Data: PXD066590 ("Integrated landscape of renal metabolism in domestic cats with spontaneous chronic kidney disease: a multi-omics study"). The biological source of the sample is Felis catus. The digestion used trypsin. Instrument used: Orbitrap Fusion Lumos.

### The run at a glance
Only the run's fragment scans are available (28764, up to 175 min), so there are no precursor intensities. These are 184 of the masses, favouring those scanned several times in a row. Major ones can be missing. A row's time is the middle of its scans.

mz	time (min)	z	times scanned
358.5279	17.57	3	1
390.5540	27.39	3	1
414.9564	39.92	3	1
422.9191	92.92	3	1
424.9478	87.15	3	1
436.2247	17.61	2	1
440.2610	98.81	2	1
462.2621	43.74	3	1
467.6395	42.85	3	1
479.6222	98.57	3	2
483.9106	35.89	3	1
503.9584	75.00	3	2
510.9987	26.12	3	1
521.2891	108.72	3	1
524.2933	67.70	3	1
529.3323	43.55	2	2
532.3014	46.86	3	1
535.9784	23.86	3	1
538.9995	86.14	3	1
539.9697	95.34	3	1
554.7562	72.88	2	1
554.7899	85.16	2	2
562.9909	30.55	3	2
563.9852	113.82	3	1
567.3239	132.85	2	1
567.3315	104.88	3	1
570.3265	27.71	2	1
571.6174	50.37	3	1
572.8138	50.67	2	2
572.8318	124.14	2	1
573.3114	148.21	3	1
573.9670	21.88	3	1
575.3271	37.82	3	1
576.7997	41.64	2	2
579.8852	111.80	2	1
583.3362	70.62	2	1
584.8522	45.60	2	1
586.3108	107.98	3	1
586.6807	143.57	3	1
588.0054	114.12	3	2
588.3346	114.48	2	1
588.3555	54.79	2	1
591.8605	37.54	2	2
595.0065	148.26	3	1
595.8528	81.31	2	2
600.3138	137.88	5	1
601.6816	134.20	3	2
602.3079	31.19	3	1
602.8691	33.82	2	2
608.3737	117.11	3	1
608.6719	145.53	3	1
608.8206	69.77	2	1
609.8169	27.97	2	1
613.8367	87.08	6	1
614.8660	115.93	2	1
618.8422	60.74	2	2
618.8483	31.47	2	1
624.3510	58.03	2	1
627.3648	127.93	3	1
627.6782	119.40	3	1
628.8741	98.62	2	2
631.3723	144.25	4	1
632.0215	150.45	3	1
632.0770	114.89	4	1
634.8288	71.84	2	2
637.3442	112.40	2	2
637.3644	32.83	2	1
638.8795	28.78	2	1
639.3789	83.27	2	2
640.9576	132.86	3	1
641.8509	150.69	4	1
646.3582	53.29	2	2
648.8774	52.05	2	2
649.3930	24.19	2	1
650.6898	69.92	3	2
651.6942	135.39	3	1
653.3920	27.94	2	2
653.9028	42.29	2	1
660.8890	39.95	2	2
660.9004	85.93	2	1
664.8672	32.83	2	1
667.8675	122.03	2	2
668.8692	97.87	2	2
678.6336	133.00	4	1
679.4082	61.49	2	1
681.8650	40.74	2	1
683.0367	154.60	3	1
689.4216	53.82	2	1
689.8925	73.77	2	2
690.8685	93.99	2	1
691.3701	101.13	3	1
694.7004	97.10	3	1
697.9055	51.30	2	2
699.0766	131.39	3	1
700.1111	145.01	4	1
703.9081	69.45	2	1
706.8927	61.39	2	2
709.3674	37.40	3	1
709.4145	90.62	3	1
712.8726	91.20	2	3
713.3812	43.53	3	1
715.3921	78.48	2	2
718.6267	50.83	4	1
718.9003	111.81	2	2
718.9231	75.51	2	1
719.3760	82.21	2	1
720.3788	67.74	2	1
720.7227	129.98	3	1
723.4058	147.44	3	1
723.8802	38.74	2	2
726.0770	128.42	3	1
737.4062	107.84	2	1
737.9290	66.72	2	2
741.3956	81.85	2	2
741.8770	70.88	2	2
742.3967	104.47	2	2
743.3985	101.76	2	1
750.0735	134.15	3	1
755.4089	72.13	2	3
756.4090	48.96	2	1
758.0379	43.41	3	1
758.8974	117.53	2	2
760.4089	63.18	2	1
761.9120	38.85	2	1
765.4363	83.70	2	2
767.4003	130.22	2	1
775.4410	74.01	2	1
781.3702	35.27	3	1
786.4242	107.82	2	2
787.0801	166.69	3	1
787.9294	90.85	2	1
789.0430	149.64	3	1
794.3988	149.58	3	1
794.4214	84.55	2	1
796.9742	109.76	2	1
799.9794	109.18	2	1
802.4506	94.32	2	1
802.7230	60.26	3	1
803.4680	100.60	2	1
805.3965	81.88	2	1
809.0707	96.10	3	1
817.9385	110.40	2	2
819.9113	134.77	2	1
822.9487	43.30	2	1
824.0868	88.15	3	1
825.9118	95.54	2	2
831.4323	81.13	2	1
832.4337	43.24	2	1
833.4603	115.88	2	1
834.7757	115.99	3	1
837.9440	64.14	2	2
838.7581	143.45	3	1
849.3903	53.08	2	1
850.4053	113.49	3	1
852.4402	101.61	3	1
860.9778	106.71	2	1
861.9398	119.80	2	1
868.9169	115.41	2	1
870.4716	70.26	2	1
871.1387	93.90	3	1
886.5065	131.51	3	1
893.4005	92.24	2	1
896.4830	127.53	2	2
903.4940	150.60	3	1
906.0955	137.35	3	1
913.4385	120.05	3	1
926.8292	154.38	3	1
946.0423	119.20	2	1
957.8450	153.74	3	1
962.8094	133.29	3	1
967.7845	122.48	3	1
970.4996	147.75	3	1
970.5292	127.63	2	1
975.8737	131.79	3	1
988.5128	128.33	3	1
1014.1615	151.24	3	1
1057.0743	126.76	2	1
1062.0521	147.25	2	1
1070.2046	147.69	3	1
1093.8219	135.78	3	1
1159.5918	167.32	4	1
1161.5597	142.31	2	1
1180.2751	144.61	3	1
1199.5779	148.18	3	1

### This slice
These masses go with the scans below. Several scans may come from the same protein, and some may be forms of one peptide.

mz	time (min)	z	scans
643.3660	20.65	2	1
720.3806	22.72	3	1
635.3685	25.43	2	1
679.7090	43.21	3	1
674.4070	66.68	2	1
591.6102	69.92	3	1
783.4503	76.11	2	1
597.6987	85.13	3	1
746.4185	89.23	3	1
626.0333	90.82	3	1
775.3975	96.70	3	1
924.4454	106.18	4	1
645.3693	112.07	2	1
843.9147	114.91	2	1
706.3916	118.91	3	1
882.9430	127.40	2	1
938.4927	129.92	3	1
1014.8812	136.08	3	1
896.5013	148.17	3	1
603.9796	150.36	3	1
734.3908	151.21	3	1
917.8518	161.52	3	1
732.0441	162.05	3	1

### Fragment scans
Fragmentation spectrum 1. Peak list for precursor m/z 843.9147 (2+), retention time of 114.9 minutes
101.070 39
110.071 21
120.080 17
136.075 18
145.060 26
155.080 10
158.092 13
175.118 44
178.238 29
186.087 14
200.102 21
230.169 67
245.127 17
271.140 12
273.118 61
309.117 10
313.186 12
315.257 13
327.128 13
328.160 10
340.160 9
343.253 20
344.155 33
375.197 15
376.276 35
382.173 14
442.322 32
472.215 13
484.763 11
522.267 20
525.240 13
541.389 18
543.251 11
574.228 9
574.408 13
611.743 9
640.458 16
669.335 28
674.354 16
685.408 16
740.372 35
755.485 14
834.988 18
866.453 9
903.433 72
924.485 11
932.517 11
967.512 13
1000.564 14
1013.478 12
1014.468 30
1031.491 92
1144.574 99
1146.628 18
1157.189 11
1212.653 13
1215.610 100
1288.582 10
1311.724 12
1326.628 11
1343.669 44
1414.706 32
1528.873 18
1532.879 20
Putative IDs:
1) SGQAQALQYAFFAER, probability 0.99
Protein: Peroxisomal bifunctional enzyme (EHHADH, A0ABI8A615)
Peak identities: 175.118: y(1) +R, 375.197: y(3) +AE, 522.267: y(4) +F, 669.335: y(5) +F, 740.372: y(6) +A, 903.433: y(7) +Y, 1031.491: y(8) +Q, 1144.574: y(9) +L, 1215.610: y(10) +A, 1343.669: y(11) +Q, 1414.706: y(12) +A, 145.060: b(2) +SG, 273.118: b(3) +Q, 344.155: b(4) +A, 472.215: b(5) +Q, 543.251: b(6) +A, 158.092: y(1)-NH3, 1013.478: y(8)-H2O, 1014.468: y(8)-NH3, 327.128: b(4)-NH3, 525.240: b(6)-H2O, 245.127: a(3), 186.087: internal-GQ, 200.102: internal-QA, 271.140: internal-AQA, 313.186: internal-QAL, 328.160: internal-QAQ, 382.173: internal-YAF, 101.070: immonium Q, 120.080: immonium F, 136.075: immonium Y

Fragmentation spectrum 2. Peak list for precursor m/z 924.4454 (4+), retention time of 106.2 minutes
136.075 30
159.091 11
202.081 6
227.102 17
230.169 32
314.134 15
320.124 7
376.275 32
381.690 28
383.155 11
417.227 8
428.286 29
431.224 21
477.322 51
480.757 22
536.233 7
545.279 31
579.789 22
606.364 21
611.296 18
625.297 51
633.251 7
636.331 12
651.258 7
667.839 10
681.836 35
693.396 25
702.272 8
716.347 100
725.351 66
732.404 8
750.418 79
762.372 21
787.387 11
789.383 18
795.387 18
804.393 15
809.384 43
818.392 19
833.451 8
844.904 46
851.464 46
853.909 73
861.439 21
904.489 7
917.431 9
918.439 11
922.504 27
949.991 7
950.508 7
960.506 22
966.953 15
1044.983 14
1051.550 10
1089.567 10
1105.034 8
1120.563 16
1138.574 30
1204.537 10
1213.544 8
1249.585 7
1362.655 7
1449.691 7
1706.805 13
Putative IDs:
1) [+229.1629]-EHEHVVEC[+57.0215]ISWAPESSYSSISEATGSETK[+229.1629], probability 0.99
Protein: Platelet-activating factor acetylhydrolase IB subunit beta (PAFAH1B1, B0LSW3)
Peak identities: 376.275: y(1) +K[+229.1629], 477.322: y(2) +T, 606.364: y(3) +E, 693.396: y(4) +S, 750.418: y(5) +G, 851.464: y(6) +T, 922.504: y(7) +A, 1051.550: y(8) +E, 1138.574: y(9) +S, 762.372: b(4), 381.690: b(4) 2+, 861.439: b(5) +V, 431.224: b(5) 2+, 960.506: b(6) +V, 480.757: b(6) 2+, 545.279: b(7) 2+ +E, 1249.585: b(8) +C[+57.0215], 625.297: b(8) 2+, 1362.655: b(9) +I, 681.836: b(9) 2+, 1449.691: b(10) +S, 725.351: b(10) 2+, 818.392: b(11) 2+ +W, 1706.805: b(12) +A, 853.909: b(12) 2+, 966.953: b(14) 2+ +PE, 732.404: y(5)-H2O, 833.451: y(6)-H2O, 417.227: y(6)-H2O 2+, 904.489: y(7)-H2O, 1120.563: y(9)-H2O, 716.347: b(10)-H2O 2+, 809.384: b(11)-H2O 2+, 844.904: b(12)-H2O 2+, 1044.983: b(16)-H2O 2+, 1213.544: b(19)-H2O 2+, 227.102: internal-PE, 314.134: internal-PES, 651.258: internal-PESSYS, 136.075: immonium Y, 159.091: immonium W, 230.169: intact tag

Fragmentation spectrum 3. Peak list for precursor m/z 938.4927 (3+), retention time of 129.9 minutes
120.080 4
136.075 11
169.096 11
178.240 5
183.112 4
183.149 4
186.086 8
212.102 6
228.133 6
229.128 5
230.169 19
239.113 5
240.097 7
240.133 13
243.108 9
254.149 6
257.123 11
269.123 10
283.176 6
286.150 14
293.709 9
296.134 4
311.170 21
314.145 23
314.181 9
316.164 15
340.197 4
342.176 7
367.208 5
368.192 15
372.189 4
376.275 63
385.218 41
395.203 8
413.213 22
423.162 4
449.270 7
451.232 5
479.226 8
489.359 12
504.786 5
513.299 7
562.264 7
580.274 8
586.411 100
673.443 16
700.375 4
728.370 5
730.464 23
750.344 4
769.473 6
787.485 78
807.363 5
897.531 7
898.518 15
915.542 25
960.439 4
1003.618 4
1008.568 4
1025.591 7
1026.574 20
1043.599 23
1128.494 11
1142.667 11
Putative IDs:
1) AGGAGVPAFYTSTGYGTLVQQGGSPIK[+229.1629], probability 0.99
Protein: Succinyl-CoA:3-ketoacid-coenzyme A transferase (OXCT1, A0ABI7Z214)
Peak identities: 376.275: y(1) +K[+229.1629], 489.359: y(2) +I, 586.411: y(3) +P, 293.709: y(3) 2+, 673.443: y(4) +S, 730.464: y(5) +G, 787.485: y(6) +G, 915.542: y(7) +Q, 1043.599: y(8) +Q, 1142.667: y(9) +V, 186.086: b(3) +AGG, 257.123: b(4) +A, 314.145: b(5) +G, 413.213: b(6) +V, 728.370: b(9) +PAF, 769.473: y(6)-H2O, 897.531: y(7)-H2O, 898.518: y(7)-NH3, 449.270: y(7)-H2O 2+, 1025.591: y(8)-H2O, 1026.574: y(8)-NH3, 513.299: y(8)-H2O 2+, 239.113: b(4)-H2O, 296.134: b(5)-H2O, 395.203: b(6)-H2O, 229.128: a(4), 286.150: a(5), 385.218: a(6), 700.375: a(9), 169.096: internal-PA, 228.133: internal-VQ, 243.108: internal-QGG, 254.149: internal-GVP, 316.164: internal-PAF, 479.226: internal-PAFY, 580.274: internal-PAFYT, 120.080: immonium F, 136.075: immonium Y, 230.169: intact tag

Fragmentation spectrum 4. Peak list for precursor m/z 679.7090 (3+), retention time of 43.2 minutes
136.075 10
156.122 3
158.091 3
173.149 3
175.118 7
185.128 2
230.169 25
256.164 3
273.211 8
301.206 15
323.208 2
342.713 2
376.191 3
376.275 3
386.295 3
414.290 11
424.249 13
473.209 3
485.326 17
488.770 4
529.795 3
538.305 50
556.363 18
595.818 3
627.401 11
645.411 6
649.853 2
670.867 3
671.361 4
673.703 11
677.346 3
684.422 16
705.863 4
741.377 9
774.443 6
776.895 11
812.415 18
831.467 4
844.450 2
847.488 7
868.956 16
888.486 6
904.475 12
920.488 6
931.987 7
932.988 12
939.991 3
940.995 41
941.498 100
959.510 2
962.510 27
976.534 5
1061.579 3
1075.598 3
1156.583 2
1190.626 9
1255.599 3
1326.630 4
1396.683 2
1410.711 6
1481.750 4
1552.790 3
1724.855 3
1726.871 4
Putative IDs:
1) [+229.1629]-ALAAAGYDVEK[+229.1629]NNSR, probability 0.99
Protein: H15 domain-containing protein (H1-4, A0ABI7XXE7)
Peak identities: 175.118: y(1) +R, 376.191: y(3) +NS, 424.249: y(5) 2+ +K[+229.1629]N, 976.534: y(6) +E, 488.770: y(6) 2+, 1075.598: y(7) +V, 538.305: y(7) 2+, 595.818: y(8) 2+ +D, 677.346: y(9) 2+ +Y, 1410.711: y(10) +G, 705.863: y(10) 2+, 1481.750: y(11) +A, 741.377: y(11) 2+, 1552.790: y(12) +A, 776.895: y(12) 2+, 812.415: y(13) 2+ +A, 868.956: y(14) 2+ +L, 301.206: b(1) +[+229.1629]-A, 414.290: b(2) +L, 485.326: b(3) +A, 556.363: b(4) +A, 627.401: b(5) +A, 684.422: b(6) +G, 847.488: b(7) +Y, 962.510: b(8) +D, 1061.579: b(9) +V, 1190.626: b(10) +E, 774.443: b(11) 2+ +K[+229.1629], 831.467: b(12) 2+ +N, 888.486: b(13) 2+ +N, 158.091: y(1)-NH3, 473.209: y(4)-NH3, 959.510: y(6)-NH3, 529.795: y(7)-NH3 2+, 273.211: a(1), 386.295: a(2), 673.703: prec-H2O 3+, 185.128: internal-LA, 256.164: internal-LAA, 136.075: immonium Y, 230.169: intact tag

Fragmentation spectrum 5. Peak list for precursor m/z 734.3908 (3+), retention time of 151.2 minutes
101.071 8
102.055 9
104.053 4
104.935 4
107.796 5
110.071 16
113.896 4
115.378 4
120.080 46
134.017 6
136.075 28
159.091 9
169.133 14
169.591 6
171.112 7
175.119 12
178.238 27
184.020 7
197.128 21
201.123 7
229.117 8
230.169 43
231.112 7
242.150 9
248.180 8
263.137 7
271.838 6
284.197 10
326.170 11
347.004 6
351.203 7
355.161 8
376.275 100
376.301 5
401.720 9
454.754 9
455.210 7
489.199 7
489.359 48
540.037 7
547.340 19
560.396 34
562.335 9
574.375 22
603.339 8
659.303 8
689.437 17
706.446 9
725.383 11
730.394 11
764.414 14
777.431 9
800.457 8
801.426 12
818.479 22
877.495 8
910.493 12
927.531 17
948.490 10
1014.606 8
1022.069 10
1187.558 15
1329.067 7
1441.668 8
Putative IDs:
1) LGILDEMVNSDPVEEAIK[+229.1629], probability 0.90
Protein: Peroxisomal bifunctional enzyme (EHHADH, A0ABI8A615)
Peak identities: 376.275: y(1) +K[+229.1629], 489.359: y(2) +I, 560.396: y(3) +A, 689.437: y(4) +E, 818.479: y(5) +E, 1014.606: y(7) +PV, 171.112: b(2) +LG, 284.197: b(3) +I, 1187.558: b(11), 326.170: internal-PVE, 455.210: internal-PVEE, 489.199: internal-LDEM, 102.055: immonium E, 104.053: immonium M, 230.169: intact tag

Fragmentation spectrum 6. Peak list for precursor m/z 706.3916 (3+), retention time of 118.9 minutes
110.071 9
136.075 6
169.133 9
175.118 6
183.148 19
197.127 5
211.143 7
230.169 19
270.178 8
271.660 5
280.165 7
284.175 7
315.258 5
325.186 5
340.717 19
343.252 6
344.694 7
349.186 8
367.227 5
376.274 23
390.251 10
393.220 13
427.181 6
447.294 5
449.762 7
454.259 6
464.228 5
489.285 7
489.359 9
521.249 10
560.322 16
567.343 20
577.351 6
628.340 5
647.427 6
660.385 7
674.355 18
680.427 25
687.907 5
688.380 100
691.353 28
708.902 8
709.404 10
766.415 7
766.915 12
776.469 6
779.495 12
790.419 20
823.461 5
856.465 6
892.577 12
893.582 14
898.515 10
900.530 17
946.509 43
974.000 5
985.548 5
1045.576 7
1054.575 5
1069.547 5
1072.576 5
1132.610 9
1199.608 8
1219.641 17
Putative IDs:
1) [+229.1629]-TASAQPISSVGVVGLGTMGR, probability 0.99
Protein: Peroxisomal bifunctional enzyme (EHHADH, A0ABI8A615)
Peak identities: 175.118: y(1) +R, 464.228: y(4) +TMG, 521.249: y(5) +G, 691.353: y(7) +GL, 790.419: y(8) +V, 946.509: y(10) +GV, 1045.576: y(11) +V, 1132.610: y(12) +S, 1219.641: y(13) +S, 489.285: b(3) +[+229.1629]-TAS, 560.322: b(4) +A, 688.380: b(5) +Q, 898.515: b(7) +PI, 985.548: b(8) +S, 1072.576: b(9) +S, 1054.575: b(9)-H2O, 660.385: a(5), 270.178: internal-VGL, 230.169: intact tag

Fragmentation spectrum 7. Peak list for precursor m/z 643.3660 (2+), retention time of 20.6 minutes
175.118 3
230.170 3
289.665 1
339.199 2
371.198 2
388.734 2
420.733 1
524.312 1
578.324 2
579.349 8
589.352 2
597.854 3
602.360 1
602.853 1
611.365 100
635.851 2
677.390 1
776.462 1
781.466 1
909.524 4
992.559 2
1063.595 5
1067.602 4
Putative IDs:
1) [+229.1629]-M[+15.9949]GAHVVVTAR, probability 0.90
Protein: 11-beta-hydroxysteroid dehydrogenase 1 (HSD11B1, A0ABI7W8E6)
Peak identities: 175.118: y(1) +R, 781.466: y(7), 909.524: y(9) +GA, 371.198: b(5) 2+, 420.733: b(6) 2+ +V, 578.324: b(4)-CH4SO, 677.390: b(5)-CH4SO, 776.462: b(6)-CH4SO, 611.365: prec-CH4SO 2+, 230.170: intact tag

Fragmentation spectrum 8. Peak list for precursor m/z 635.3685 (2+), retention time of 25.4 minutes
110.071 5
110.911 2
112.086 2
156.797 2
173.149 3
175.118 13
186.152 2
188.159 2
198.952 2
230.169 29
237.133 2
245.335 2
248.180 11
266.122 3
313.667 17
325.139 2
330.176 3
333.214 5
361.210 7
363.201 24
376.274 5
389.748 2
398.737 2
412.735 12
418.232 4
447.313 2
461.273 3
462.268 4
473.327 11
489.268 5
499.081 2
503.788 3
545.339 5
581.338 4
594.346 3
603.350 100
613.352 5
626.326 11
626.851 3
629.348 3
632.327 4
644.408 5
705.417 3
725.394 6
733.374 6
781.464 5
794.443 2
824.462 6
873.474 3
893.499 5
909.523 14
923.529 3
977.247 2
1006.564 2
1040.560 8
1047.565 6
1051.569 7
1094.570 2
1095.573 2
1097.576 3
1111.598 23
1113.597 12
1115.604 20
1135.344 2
Compared with scan 7, this peptide measures about 15.99 Da lighter. Shared peaks include scan 7's y(1), y(7) and y(9). Shifted by that mass, divided by the ion's charge: scan 7's b(5) 2+ to 363.201, b(6) 2+ to 412.735.
Putative IDs:
1) [+229.1629]-MGAHVVVTAR, probability 0.99
Protein: 11-beta-hydroxysteroid dehydrogenase 1 (HSD11B1, A0ABI7W8E6)
Peak identities: 175.118: y(1) +R, 545.339: y(5), 644.408: y(6) +V, 781.464: y(7) +H, 909.523: y(9) +GA, 361.210: b(1) +[+229.1629]-M, 418.232: b(2) +G, 489.268: b(3) +A, 626.326: b(4) +H, 725.394: b(5) +V, 363.201: b(5) 2+, 824.462: b(6) +V, 412.735: b(6) 2+, 923.529: b(7) +V, 462.268: b(7) 2+, 330.176: y(3)-NH3, 1006.564: b(8)-H2O, 503.788: b(8)-H2O 2+, 333.214: a(1), 461.273: a(3), 626.851: prec-NH3 2+, 266.122: internal-GAH, 110.071: immonium H, 112.086: immonium R-NH3, 230.169: intact tag

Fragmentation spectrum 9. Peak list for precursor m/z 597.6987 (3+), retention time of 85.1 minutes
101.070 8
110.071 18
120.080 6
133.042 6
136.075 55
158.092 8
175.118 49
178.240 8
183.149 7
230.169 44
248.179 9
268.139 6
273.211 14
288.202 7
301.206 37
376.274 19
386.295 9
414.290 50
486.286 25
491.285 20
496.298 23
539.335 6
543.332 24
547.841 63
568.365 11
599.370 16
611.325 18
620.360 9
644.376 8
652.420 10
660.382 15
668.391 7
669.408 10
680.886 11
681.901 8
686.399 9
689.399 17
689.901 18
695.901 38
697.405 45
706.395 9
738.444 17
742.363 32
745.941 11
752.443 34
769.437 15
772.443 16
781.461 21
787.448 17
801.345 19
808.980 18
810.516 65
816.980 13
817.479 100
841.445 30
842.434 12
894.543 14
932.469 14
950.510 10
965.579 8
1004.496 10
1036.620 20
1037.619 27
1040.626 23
Putative IDs:
1) [+229.1629]-ALPGEQRPLQALIR, probability 0.99
Protein: Insulin-like growth factor-binding protein 1 (IGFBP1, A0ABI7X2I0)
Peak identities: 175.118: y(1) +R, 288.202: y(2) +I, 810.516: y(7), 547.841: y(9) 2+ +QR, 689.399: y(12) 2+ +PGE, 745.941: y(13) 2+ +L, 301.206: b(1) +[+229.1629]-A, 414.290: b(2) +L, 568.365: b(4) +PG, 697.405: b(5) +E, 491.285: b(7) 2+ +QR, 660.382: b(10) 2+ +PLQ, 695.901: b(11) 2+ +A, 752.443: b(12) 2+ +L, 808.980: b(13) 2+ +I, 158.092: y(1)-NH3, 680.886: y(12)-NH3 2+, 273.211: a(1), 386.295: a(2), 669.408: a(5), 101.070: immonium Q, 230.169: intact tag, 689.901: y(12) 2+ isotope
Likely co-fragmented peptide: [+229.1629]-AQGLSTYVMDAHIR/3 at m/z 597.65, with 486.286: b(3), 496.298: y(4), 599.370: b(4), 611.325: y(5), 686.399: b(5), 742.363: y(6), 787.448: b(6), 950.510: b(7), 1004.496: y(8)

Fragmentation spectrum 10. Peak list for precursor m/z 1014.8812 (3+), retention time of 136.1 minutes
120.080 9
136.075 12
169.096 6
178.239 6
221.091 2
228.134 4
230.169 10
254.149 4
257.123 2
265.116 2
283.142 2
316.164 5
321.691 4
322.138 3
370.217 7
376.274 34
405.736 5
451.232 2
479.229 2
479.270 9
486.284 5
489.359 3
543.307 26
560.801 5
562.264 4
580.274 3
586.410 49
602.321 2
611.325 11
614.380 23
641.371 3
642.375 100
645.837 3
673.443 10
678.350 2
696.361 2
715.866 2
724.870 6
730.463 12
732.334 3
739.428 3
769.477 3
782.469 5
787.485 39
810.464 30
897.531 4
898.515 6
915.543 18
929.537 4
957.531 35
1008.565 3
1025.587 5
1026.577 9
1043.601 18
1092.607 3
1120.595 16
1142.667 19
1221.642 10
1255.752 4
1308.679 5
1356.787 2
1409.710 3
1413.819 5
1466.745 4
Against scan 3, this peptide measures about 229.17 Da heavier. The peaks in common include scan 3's y(2), y(3), y(4), y(5), y(6), y(7), y(8) and y(9). Moved by the same mass: scan 3's b(4) to 486.284, b(5) to 543.307, b(6) to 642.375, b(9) to 957.531.
Putative IDs:
1) [+229.1629]-AGGAGVPAFYTSTGYGTLVQQGGSPIK[+229.1629], probability 0.99
Protein: Succinyl-CoA:3-ketoacid-coenzyme A transferase (OXCT1, A0ABI7Z214)
Peak identities: 376.274: y(1) +K[+229.1629], 489.359: y(2) +I, 586.410: y(3) +P, 673.443: y(4) +S, 730.463: y(5) +G, 787.485: y(6) +G, 915.543: y(7) +Q, 1043.601: y(8) +Q, 1142.667: y(9) +V, 1255.752: y(10) +L, 1356.787: y(11) +T, 1413.819: y(12) +G, 486.284: b(4), 543.307: b(5) +G, 642.375: b(6) +V, 739.428: b(7) +P, 810.464: b(8) +A, 957.531: b(9) +F, 1120.595: b(10) +Y, 1221.642: b(11) +T, 1308.679: b(12) +S, 1409.710: b(13) +T, 1466.745: b(14) +G, 769.477: y(6)-H2O, 897.531: y(7)-H2O, 898.515: y(7)-NH3, 1025.587: y(8)-H2O, 1026.577: y(8)-NH3, 614.380: a(6), 782.469: a(8), 929.537: a(9), 1092.607: a(10), 169.096: internal-PA, 221.091: internal-GY, 228.134: internal-VQ, 254.149: internal-GVP, 257.123: internal-QQ, 265.116: internal-YT, 316.164: internal-PAF, 322.138: internal-TGY, 479.229: internal-PAFY, 580.274: internal-PAFYT, 120.080: immonium F, 136.075: immonium Y, 230.169: intact tag

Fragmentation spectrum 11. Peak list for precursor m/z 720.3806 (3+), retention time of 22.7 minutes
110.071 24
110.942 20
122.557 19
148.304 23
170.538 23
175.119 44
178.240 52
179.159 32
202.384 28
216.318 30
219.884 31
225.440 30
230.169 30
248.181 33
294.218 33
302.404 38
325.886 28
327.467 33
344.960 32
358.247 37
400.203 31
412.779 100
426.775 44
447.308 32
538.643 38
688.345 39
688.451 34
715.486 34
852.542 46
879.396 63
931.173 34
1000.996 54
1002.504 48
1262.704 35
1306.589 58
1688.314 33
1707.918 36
Putative IDs:
1) [+229.1629]-K[+229.1629]QHPGC[+57.0215]LSQETC[+57.0215]VR picked at isotope +1, probability 0.75
Protein: Peroxisomal bifunctional enzyme (EHHADH, A0ABI8A615), if the peptide is right
Peak identities: 175.119: y(1) +R, 879.396: y(7), 1306.589: y(11), 294.218: b(1) 2+ +[+229.1629]-K[+229.1629], 715.486: b(2) +Q, 358.247: b(2) 2+, 852.542: b(3) +H, 426.775: b(3) 2+, 1262.704: b(7)-NH3, 110.071: immonium H, 230.169: intact tag

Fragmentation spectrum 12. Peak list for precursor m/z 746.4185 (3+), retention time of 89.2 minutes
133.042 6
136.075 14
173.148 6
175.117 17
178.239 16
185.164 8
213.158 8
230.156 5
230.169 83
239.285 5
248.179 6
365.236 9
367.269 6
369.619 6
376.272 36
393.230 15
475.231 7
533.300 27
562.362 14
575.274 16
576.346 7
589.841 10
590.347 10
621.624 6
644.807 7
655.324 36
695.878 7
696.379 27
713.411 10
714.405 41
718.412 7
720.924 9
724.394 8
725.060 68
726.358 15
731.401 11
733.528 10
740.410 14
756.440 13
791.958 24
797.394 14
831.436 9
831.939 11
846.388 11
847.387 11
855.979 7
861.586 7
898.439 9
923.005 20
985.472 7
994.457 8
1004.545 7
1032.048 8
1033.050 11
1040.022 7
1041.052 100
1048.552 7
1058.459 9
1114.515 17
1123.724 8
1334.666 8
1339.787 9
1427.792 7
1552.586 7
Putative IDs:
1) [+229.1629]-YFDAATSEYVQK[+229.1629]K[+229.1629], probability 0.99
Protein: Fructose-1,6-bisphosphatase isozyme 2 (FBP2, A0ABI7WG32)
Peak identities: 376.272: y(1) +K[+229.1629], 733.528: y(2) +K[+229.1629], 367.269: y(2) 2+, 861.586: y(3) +Q, 1123.724: y(5) +YV, 562.362: y(5) 2+, 1339.787: y(7) +SE, 720.924: y(8) 2+ +T, 756.440: y(9) 2+ +A, 791.958: y(10) 2+ +A, 923.005: y(12) 2+ +FD, 393.230: b(1) +[+229.1629]-Y, 655.324: b(3) +FD, 726.358: b(4) +A, 797.394: b(5) +A, 898.439: b(6) +T, 985.472: b(7) +S, 1114.515: b(8) +E, 365.236: a(1), 740.410: prec-H2O 3+, 136.075: immonium Y, 230.169: intact tag

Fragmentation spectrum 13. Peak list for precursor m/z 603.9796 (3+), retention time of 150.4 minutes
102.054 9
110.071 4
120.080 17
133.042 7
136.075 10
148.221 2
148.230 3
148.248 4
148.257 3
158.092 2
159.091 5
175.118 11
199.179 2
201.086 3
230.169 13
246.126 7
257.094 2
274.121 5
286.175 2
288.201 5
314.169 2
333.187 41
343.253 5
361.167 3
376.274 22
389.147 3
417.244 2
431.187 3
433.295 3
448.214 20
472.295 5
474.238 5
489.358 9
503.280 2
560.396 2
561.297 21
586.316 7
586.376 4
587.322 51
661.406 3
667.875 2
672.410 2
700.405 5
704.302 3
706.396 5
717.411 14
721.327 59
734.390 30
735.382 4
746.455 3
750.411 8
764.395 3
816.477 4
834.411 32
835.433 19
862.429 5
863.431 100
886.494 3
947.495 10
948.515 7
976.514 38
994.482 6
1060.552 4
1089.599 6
Putative IDs:
1) [+229.1629]-LEDFELLC[+57.0215]LDGTR, probability 0.99
Protein: Lactotransferrin (LTF, A0ABI7ZH21)
Peak identities: 175.118: y(1) +R, 333.187: y(3) +GT, 448.214: y(4) +D, 561.297: y(5) +L, 721.327: y(6) +C[+57.0215], 361.167: y(6) 2+, 834.411: y(7) +L, 947.495: y(8) +L, 343.253: b(1) +[+229.1629]-L, 472.295: b(2) +E, 587.322: b(3) +D, 734.390: b(4) +F, 863.431: b(5) +E, 976.514: b(6) +L, 1089.599: b(7) +L, 158.092: y(1)-NH3, 431.187: y(4)-NH3, 704.302: y(6)-NH3, 706.396: a(4), 835.433: a(5), 948.515: a(6), 246.126: internal-LC[+57.0215]-CO, 274.121: internal-LC[+57.0215], 389.147: internal-C[+57.0215]LD, 102.054: immonium E, 120.080: immonium F, 133.042: immonium C(cam), 230.169: intact tag

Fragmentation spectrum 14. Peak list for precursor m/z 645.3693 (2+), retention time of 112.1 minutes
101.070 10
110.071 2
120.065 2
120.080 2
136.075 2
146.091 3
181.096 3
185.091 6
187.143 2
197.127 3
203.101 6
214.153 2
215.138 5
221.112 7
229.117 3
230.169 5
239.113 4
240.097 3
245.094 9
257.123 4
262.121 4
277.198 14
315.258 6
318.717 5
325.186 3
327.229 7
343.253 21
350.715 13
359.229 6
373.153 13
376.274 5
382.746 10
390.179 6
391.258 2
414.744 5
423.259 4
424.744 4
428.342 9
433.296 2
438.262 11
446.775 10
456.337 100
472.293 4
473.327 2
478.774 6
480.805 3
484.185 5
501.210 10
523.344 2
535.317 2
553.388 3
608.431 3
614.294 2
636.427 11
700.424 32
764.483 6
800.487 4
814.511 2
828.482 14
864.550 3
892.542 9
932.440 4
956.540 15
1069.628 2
Putative IDs:
1) [+229.1629]-LIPM[+15.9949]QQITT, probability 0.99
Protein: Succinyl-CoA:3-ketoacid-coenzyme A transferase (OXCT1, A0ABI7Z214)
Peak identities: 120.065: y(1) +T, 221.112: y(2) +T, 343.253: b(1) +[+229.1629]-L, 456.337: b(2) +I, 553.388: b(3) +P, 700.424: b(4) +M[+15.9949], 828.482: b(5) +Q, 956.540: b(6) +Q, 1069.628: b(7) +I, 203.101: y(2)-H2O, 636.427: b(4)-CH4SO, 764.483: b(5)-CH4SO, 892.542: b(6)-CH4SO, 315.258: a(1), 428.342: a(2), 800.487: a(5), 187.143: internal-IT-CO, 197.127: internal-IT-H2O, 215.138: internal-IT, 245.094: internal-PM[+15.9949], 257.123: internal-QQ, 373.153: internal-PM[+15.9949]Q, 501.210: internal-PM[+15.9949]QQ, 614.294: internal-PM[+15.9949]QQI, 101.070: immonium Q, 230.169: intact tag

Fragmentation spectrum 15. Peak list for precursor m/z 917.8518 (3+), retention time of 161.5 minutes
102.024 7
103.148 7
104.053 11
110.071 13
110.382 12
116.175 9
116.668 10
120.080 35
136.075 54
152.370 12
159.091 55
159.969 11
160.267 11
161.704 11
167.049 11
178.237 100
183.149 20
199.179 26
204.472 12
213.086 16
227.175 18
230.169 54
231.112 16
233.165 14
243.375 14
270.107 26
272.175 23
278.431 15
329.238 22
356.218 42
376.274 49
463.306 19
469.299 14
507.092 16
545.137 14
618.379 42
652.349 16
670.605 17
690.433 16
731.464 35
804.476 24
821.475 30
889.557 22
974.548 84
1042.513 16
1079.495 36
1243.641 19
Putative IDs:
1) LLEIIPSQYSSLTTIATVMNLSK[+229.1629], probability 0.90
Protein: Peroxisomal bifunctional enzyme (EHHADH, A0ABI8A615)
Peak identities: 376.274: y(1) +K[+229.1629], 463.306: y(2) +S, 690.433: y(4) +NL, 821.475: y(5) +M, 804.476: y(13) 2+, 227.175: b(2) +LL, 356.218: b(3) +E, 469.299: b(4) +I, 199.179: a(2), 104.053: immonium M, 136.075: immonium Y, 230.169: intact tag

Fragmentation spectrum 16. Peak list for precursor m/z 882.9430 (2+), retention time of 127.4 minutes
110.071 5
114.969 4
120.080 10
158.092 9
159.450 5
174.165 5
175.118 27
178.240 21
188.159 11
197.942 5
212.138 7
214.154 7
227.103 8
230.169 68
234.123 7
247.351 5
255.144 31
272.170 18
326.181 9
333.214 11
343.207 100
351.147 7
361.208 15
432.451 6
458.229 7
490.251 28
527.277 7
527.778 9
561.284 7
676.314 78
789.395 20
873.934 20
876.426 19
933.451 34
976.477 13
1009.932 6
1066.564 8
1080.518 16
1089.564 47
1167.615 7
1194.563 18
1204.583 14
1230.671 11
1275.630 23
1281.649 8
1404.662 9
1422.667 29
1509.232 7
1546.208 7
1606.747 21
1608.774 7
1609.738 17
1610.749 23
Putative IDs:
1) [+229.1629]-MEADLSGFNIDAPR, probability 0.99
Protein: Sidoreflexin (WBP1L, A0ABI7XDH8)
Peak identities: 175.118: y(1) +R, 272.170: y(2) +P, 343.207: y(3) +A, 458.229: y(4) +D, 976.477: y(9), 1089.564: y(10) +L, 1204.583: y(11) +D, 1275.630: y(12) +A, 1404.662: y(13) +E, 361.208: b(1) +[+229.1629]-M, 490.251: b(2) +E, 561.284: b(3) +A, 676.314: b(4) +D, 789.395: b(5) +L, 876.426: b(6) +S, 933.451: b(7) +G, 1080.518: b(8) +F, 1194.563: b(9) +N, 1422.667: b(11) +ID, 158.092: y(1)-NH3, 255.144: y(2)-NH3, 326.181: y(3)-NH3, 333.214: a(1), 873.934: prec-H2O 2+, 120.080: immonium F, 230.169: intact tag

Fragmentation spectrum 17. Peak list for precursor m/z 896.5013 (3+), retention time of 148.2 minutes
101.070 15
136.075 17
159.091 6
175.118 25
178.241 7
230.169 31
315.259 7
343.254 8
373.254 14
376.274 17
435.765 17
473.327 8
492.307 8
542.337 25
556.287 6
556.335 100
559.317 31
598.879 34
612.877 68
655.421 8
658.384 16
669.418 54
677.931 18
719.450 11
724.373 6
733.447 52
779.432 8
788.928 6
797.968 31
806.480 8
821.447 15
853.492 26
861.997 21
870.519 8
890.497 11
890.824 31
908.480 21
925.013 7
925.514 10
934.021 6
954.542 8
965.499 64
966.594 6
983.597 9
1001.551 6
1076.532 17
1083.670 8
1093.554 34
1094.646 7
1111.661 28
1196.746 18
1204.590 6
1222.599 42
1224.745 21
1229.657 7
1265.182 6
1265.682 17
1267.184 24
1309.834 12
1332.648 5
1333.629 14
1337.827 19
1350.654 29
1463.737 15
Putative IDs:
1) [+229.1629]-LLREELQLLQEQGSYVGEVVR, probability 0.99
Protein: Proteasome 26S subunit, ATPase 5 (PSMC5, A0ABI7XDB5)
Peak identities: 175.118: y(1) +R, 373.254: y(3) +VV, 559.317: y(5) +GE, 658.384: y(6) +V, 821.447: y(7) +Y, 908.480: y(8) +S, 965.499: y(9) +G, 1093.554: y(10) +Q, 1222.599: y(11) +E, 1350.654: y(12) +Q, 1463.737: y(13) +L, 343.254: b(1) +[+229.1629]-L, 870.519: b(5), 435.765: b(5) 2+, 983.597: b(6) +L, 492.307: b(6) 2+, 1111.661: b(7) +Q, 556.335: b(7) 2+, 1224.745: b(8) +L, 612.877: b(8) 2+, 1337.827: b(9) +L, 669.418: b(9) 2+, 733.447: b(10) 2+ +Q, 797.968: b(11) 2+ +E, 861.997: b(12) 2+ +Q, 934.021: b(14) 2+ +GS, 1076.532: y(10)-NH3, 1204.590: y(11)-H2O, 1332.648: y(12)-H2O, 1333.629: y(12)-NH3, 853.492: b(5)-NH3, 925.013: b(14)-H2O 2+, 925.514: b(14)-NH3 2+, 315.259: a(1), 1083.670: a(7), 1196.746: a(8), 1309.834: a(9), 890.824: prec-NH3 3+, 101.070: immonium Q, 136.075: immonium Y, 230.169: intact tag

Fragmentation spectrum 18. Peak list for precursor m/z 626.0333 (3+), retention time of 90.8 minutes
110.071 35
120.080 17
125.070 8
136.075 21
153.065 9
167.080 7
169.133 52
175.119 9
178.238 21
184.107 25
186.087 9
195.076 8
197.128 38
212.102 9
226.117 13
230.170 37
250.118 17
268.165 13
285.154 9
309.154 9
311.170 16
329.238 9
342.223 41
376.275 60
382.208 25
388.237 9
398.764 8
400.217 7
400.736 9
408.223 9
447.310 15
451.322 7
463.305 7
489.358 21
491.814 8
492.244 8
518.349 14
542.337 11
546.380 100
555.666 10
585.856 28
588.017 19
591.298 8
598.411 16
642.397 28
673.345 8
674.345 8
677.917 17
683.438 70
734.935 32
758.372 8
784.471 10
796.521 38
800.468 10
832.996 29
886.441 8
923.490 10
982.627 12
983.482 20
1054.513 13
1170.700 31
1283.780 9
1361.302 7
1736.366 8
Putative IDs:
1) NPPVNAISTSVLHGIK[+229.1629], probability 0.99
Protein: Peroxisomal bifunctional enzyme (EHHADH, A0ABI8A615)
Peak identities: 376.275: y(1) +K[+229.1629], 489.358: y(2) +I, 546.380: y(3) +G, 683.438: y(4) +H, 342.223: y(4) 2+, 796.521: y(5) +L, 398.764: y(5) 2+, 982.627: y(7) +SV, 491.814: y(7) 2+, 542.337: y(8) 2+ +T, 1170.700: y(9) +S, 585.856: y(9) 2+, 1283.780: y(10) +I, 642.397: y(10) 2+, 677.917: y(11) 2+ +A, 734.935: y(12) 2+ +N, 784.471: y(13) 2+ +V, 832.996: y(14) 2+ +P, 555.666: y(14) 3+, 588.017: y(15) 3+ +P, 212.102: b(2) +NP, 309.154: b(3) +P, 408.223: b(4) +V, 195.076: b(2)-NH3, 184.107: a(2), 169.133: internal-PV-CO, 186.087: internal-NA, 197.128: internal-PV, 285.154: internal-VNA, 311.170: internal-PVN, 382.208: internal-PVNA, 110.071: immonium H, 230.170: intact tag

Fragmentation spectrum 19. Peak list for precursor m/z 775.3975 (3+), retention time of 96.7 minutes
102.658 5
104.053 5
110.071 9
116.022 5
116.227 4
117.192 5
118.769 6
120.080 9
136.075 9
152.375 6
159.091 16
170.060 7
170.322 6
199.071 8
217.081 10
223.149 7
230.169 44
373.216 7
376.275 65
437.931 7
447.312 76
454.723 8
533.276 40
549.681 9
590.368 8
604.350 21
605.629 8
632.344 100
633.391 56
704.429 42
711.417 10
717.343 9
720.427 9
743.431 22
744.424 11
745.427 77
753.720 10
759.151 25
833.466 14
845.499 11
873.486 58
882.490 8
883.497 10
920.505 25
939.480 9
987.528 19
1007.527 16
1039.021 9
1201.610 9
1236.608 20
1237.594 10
Putative IDs:
1) [+229.1629]-DSTVLQNTN[+0.9840]GGSSEAWAK[+229.1629], probability 0.90
Protein: Lactotransferrin (LTF, A0ABI7ZH21)
Peak identities: 376.275: y(1) +K[+229.1629], 447.312: y(2) +A, 633.391: y(3) +W, 704.429: y(4) +A, 833.466: y(5) +E, 920.505: y(6) +S, 1007.527: y(7) +S, 1236.608: y(10) +N[+0.9840]GG, 533.276: b(3) +[+229.1629]-DST, 632.344: b(4) +V, 745.427: b(5) +L, 873.486: b(6) +Q, 987.528: b(7) +N, 717.343: y(12)-H2O 2+, 604.350: a(4), 199.071: internal-TN[+0.9840]-H2O, 217.081: internal-TN[+0.9840], 159.091: immonium W, 230.169: intact tag

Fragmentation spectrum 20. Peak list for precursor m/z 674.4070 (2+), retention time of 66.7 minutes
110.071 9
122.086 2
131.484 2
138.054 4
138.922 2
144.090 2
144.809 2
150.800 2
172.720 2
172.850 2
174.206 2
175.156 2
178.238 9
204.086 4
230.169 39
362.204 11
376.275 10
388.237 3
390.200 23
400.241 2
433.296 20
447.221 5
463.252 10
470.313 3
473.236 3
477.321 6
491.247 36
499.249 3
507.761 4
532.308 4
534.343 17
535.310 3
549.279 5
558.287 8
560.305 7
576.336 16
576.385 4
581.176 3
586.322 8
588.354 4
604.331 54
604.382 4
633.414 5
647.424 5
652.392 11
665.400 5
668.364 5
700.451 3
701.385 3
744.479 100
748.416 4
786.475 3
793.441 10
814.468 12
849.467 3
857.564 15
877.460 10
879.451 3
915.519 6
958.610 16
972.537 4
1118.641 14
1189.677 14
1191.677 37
Putative IDs:
1) [+229.1629]-C[+57.0215]TLPLTGK[+229.1629], probability 0.99
Protein: Succinyl-CoA:3-ketoacid-coenzyme A transferase (OXCT1, A0ABI7Z214)
Peak identities: 376.275: y(1) +K[+229.1629], 433.296: y(2) +G, 534.343: y(3) +T, 647.424: y(4) +L, 744.479: y(5) +P, 857.564: y(6) +L, 958.610: y(7) +T, 390.200: b(1) +[+229.1629]-C[+57.0215], 491.247: b(2) +T, 604.331: b(3) +L, 701.385: b(4) +P, 814.468: b(5) +L, 915.519: b(6) +T, 972.537: b(7) +G, 473.236: b(2)-H2O, 586.322: b(3)-H2O, 362.204: a(1), 463.252: a(2), 576.336: a(3), 786.475: a(5), 665.400: prec-H2O 2+, 230.169: intact tag
Likely co-fragmented peptide: [+229.1629]-ASFVNEHTIC[+57.0215]GVTK[+229.1629]/3 at m/z 674.37, with 388.237: b(2), 477.321: y(2), 535.310: b(3), 633.414: y(4), 748.416: b(5), 793.441: y(5), 877.460: b(6)

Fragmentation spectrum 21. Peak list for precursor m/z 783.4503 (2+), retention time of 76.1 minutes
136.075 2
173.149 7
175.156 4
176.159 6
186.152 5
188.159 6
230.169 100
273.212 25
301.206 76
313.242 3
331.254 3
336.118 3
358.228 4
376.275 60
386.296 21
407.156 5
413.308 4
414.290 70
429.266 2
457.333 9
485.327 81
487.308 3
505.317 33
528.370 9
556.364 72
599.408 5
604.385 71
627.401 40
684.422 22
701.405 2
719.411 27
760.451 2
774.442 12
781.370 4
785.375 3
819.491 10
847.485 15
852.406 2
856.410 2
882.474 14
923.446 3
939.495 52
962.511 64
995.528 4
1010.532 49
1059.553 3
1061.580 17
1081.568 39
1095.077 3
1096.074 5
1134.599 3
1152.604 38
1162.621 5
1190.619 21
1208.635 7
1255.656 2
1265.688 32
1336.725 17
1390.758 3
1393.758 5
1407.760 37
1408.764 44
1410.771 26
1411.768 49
Relative to scan 4, this peptide measures about 471.22 Da lighter. Recurring here: scan 4's b(3), b(4), b(5), b(6), b(7), b(8), b(9) and b(10). Shifted by that mass: scan 4's y(6) to 505.317 (y(2) here), y(7) to 604.385 (y(3) here), y(10) to 939.495 (y(6) here), y(11) to 1010.532 (y(7) here), y(12) to 1081.568 (y(8) here).
Putative IDs:
1) [+229.1629]-ALAAAGYDVEK[+229.1629], probability 0.99
Protein: H15 domain-containing protein (H1-4, A0ABI7XXE7)
Peak identities: 376.275: y(1) +K[+229.1629], 505.317: y(2) +E, 604.385: y(3) +V, 719.411: y(4) +D, 882.474: y(5) +Y, 939.495: y(6) +G, 1010.532: y(7) +A, 1081.568: y(8) +A, 1152.604: y(9) +A, 1265.688: y(10) +L, 301.206: b(1) +[+229.1629]-A, 414.290: b(2) +L, 485.327: b(3) +A, 556.364: b(4) +A, 627.401: b(5) +A, 684.422: b(6) +G, 847.485: b(7) +Y, 962.511: b(8) +D, 1061.580: b(9) +V, 1190.619: b(10) +E, 487.308: y(2)-H2O, 701.405: y(4)-H2O, 1134.599: y(9)-H2O, 273.212: a(1), 386.296: a(2), 457.333: a(3), 528.370: a(4), 599.408: a(5), 819.491: a(7), 1162.621: a(10), 774.442: prec-H2O 2+, 336.118: internal-GYD, 407.156: internal-AGYD, 136.075: immonium Y, 230.169: intact tag

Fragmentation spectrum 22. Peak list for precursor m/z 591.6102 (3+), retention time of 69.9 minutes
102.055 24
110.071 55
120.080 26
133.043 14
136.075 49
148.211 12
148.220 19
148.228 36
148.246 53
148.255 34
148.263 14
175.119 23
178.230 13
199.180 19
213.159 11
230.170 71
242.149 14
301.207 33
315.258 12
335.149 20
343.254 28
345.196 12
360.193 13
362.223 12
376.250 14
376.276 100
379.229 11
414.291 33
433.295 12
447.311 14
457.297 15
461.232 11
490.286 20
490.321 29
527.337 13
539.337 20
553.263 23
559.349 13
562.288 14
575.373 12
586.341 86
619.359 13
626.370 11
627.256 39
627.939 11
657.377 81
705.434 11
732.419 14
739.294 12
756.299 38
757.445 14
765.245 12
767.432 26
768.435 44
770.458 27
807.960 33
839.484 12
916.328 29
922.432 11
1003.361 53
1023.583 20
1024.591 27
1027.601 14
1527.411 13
Putative IDs:
1) [+229.1629]-INEALSC[+57.0215]EYEC[+57.0215]R, probability 0.99
Protein: Family with sequence similarity 98 member B (FAM98B, A0ABI7YT72)
Peak identities: 175.119: y(1) +R, 335.149: y(2) +C[+57.0215], 627.256: y(4) +YE, 756.299: y(5) +E, 916.328: y(6) +C[+57.0215], 1003.361: y(7) +S, 343.254: b(1) +[+229.1629]-I, 457.297: b(2) +N, 586.341: b(3) +E, 657.377: b(4) +A, 770.458: b(5) +L, 839.484: b(6)-H2O, 315.258: a(1), 102.055: immonium E, 133.043: immonium C(cam), 136.075: immonium Y, 230.170: intact tag

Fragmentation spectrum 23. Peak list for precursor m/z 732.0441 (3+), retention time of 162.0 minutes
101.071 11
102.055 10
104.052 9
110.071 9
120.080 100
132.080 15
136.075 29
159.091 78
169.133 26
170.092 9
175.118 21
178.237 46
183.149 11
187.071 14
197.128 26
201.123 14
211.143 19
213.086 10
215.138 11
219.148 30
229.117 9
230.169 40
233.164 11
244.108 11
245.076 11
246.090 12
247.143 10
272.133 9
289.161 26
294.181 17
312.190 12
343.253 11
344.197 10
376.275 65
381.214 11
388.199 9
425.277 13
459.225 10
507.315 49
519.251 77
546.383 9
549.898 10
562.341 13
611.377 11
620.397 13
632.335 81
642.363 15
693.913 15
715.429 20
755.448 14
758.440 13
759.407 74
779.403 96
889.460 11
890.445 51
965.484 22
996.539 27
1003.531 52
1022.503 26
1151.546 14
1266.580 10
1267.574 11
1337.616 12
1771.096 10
Putative IDs: no confident match

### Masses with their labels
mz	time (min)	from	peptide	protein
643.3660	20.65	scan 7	[+229.1629]-M[+15.9949]GAHVVVTAR	HSD11B1
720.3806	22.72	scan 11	[+229.1629]-K[+229.1629]QHPGC[+57.0215]LSQETC[+57.0215]VR picked at isotope +1 (uncertain)	EHHADH, if the peptide is right
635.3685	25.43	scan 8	[+229.1629]-MGAHVVVTAR	HSD11B1
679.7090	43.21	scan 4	[+229.1629]-ALAAAGYDVEK[+229.1629]NNSR	H1-4
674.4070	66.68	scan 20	[+229.1629]-C[+57.0215]TLPLTGK[+229.1629]	OXCT1
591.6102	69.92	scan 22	[+229.1629]-INEALSC[+57.0215]EYEC[+57.0215]R	FAM98B
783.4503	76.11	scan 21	[+229.1629]-ALAAAGYDVEK[+229.1629]	H1-4
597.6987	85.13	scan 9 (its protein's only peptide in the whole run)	[+229.1629]-ALPGEQRPLQALIR	IGFBP1 (rests on one peptide)
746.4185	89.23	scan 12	[+229.1629]-YFDAATSEYVQK[+229.1629]K[+229.1629]	FBP2
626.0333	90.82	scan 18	NPPVNAISTSVLHGIK[+229.1629]	EHHADH
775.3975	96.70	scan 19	[+229.1629]-DSTVLQNTN[+0.9840]GGSSEAWAK[+229.1629]	LTF
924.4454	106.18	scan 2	[+229.1629]-EHEHVVEC[+57.0215]ISWAPESSYSSISEATGSETK[+229.1629]	PAFAH1B1
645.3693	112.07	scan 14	[+229.1629]-LIPM[+15.9949]QQITT	OXCT1
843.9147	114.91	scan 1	SGQAQALQYAFFAER	EHHADH
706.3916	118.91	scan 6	[+229.1629]-TASAQPISSVGVVGLGTMGR	EHHADH
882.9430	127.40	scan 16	[+229.1629]-MEADLSGFNIDAPR	WBP1L
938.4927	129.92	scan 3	AGGAGVPAFYTSTGYGTLVQQGGSPIK[+229.1629]	OXCT1
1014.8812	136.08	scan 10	[+229.1629]-AGGAGVPAFYTSTGYGTLVQQGGSPIK[+229.1629]	OXCT1
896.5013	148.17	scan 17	[+229.1629]-LLREELQLLQEQGSYVGEVVR	PSMC5
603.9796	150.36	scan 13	[+229.1629]-LEDFELLC[+57.0215]LDGTR	LTF
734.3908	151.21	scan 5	LGILDEMVNSDPVEEAIK[+229.1629]	EHHADH
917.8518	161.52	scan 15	LLEIIPSQYSSLTTIATVMNLSK[+229.1629]	EHHADH
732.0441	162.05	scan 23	unassigned	-

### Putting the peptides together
- Scans 1, 5, 6, 15 and 18: 5 peptides of Peroxisomal bifunctional enzyme (EHHADH, A0ABI8A615). These scans cover residues 101-116, 249-266, 345-359, 374-393 and 525-547 of its 806 residues. Scan 11 may belong here too.
- Scans 3, 10, 14 and 20: 3 peptides of Succinyl-CoA:3-ketoacid-coenzyme A transferase (OXCT1, A0ABI7Z214). These scans cover residues 147-173, 456-463 and 512-520 of its 520 residues.
- Scans 4 and 21: 2 peptides of H15 domain-containing protein (H1-4, A0ABI7XXE7). These scans cover residues 65-79 of its 218 residues.
- Scans 13 and 19: 2 peptides of Lactotransferrin (LTF, A0ABI7ZH21). These scans cover residues 564-581 and 585-597 of its 708 residues.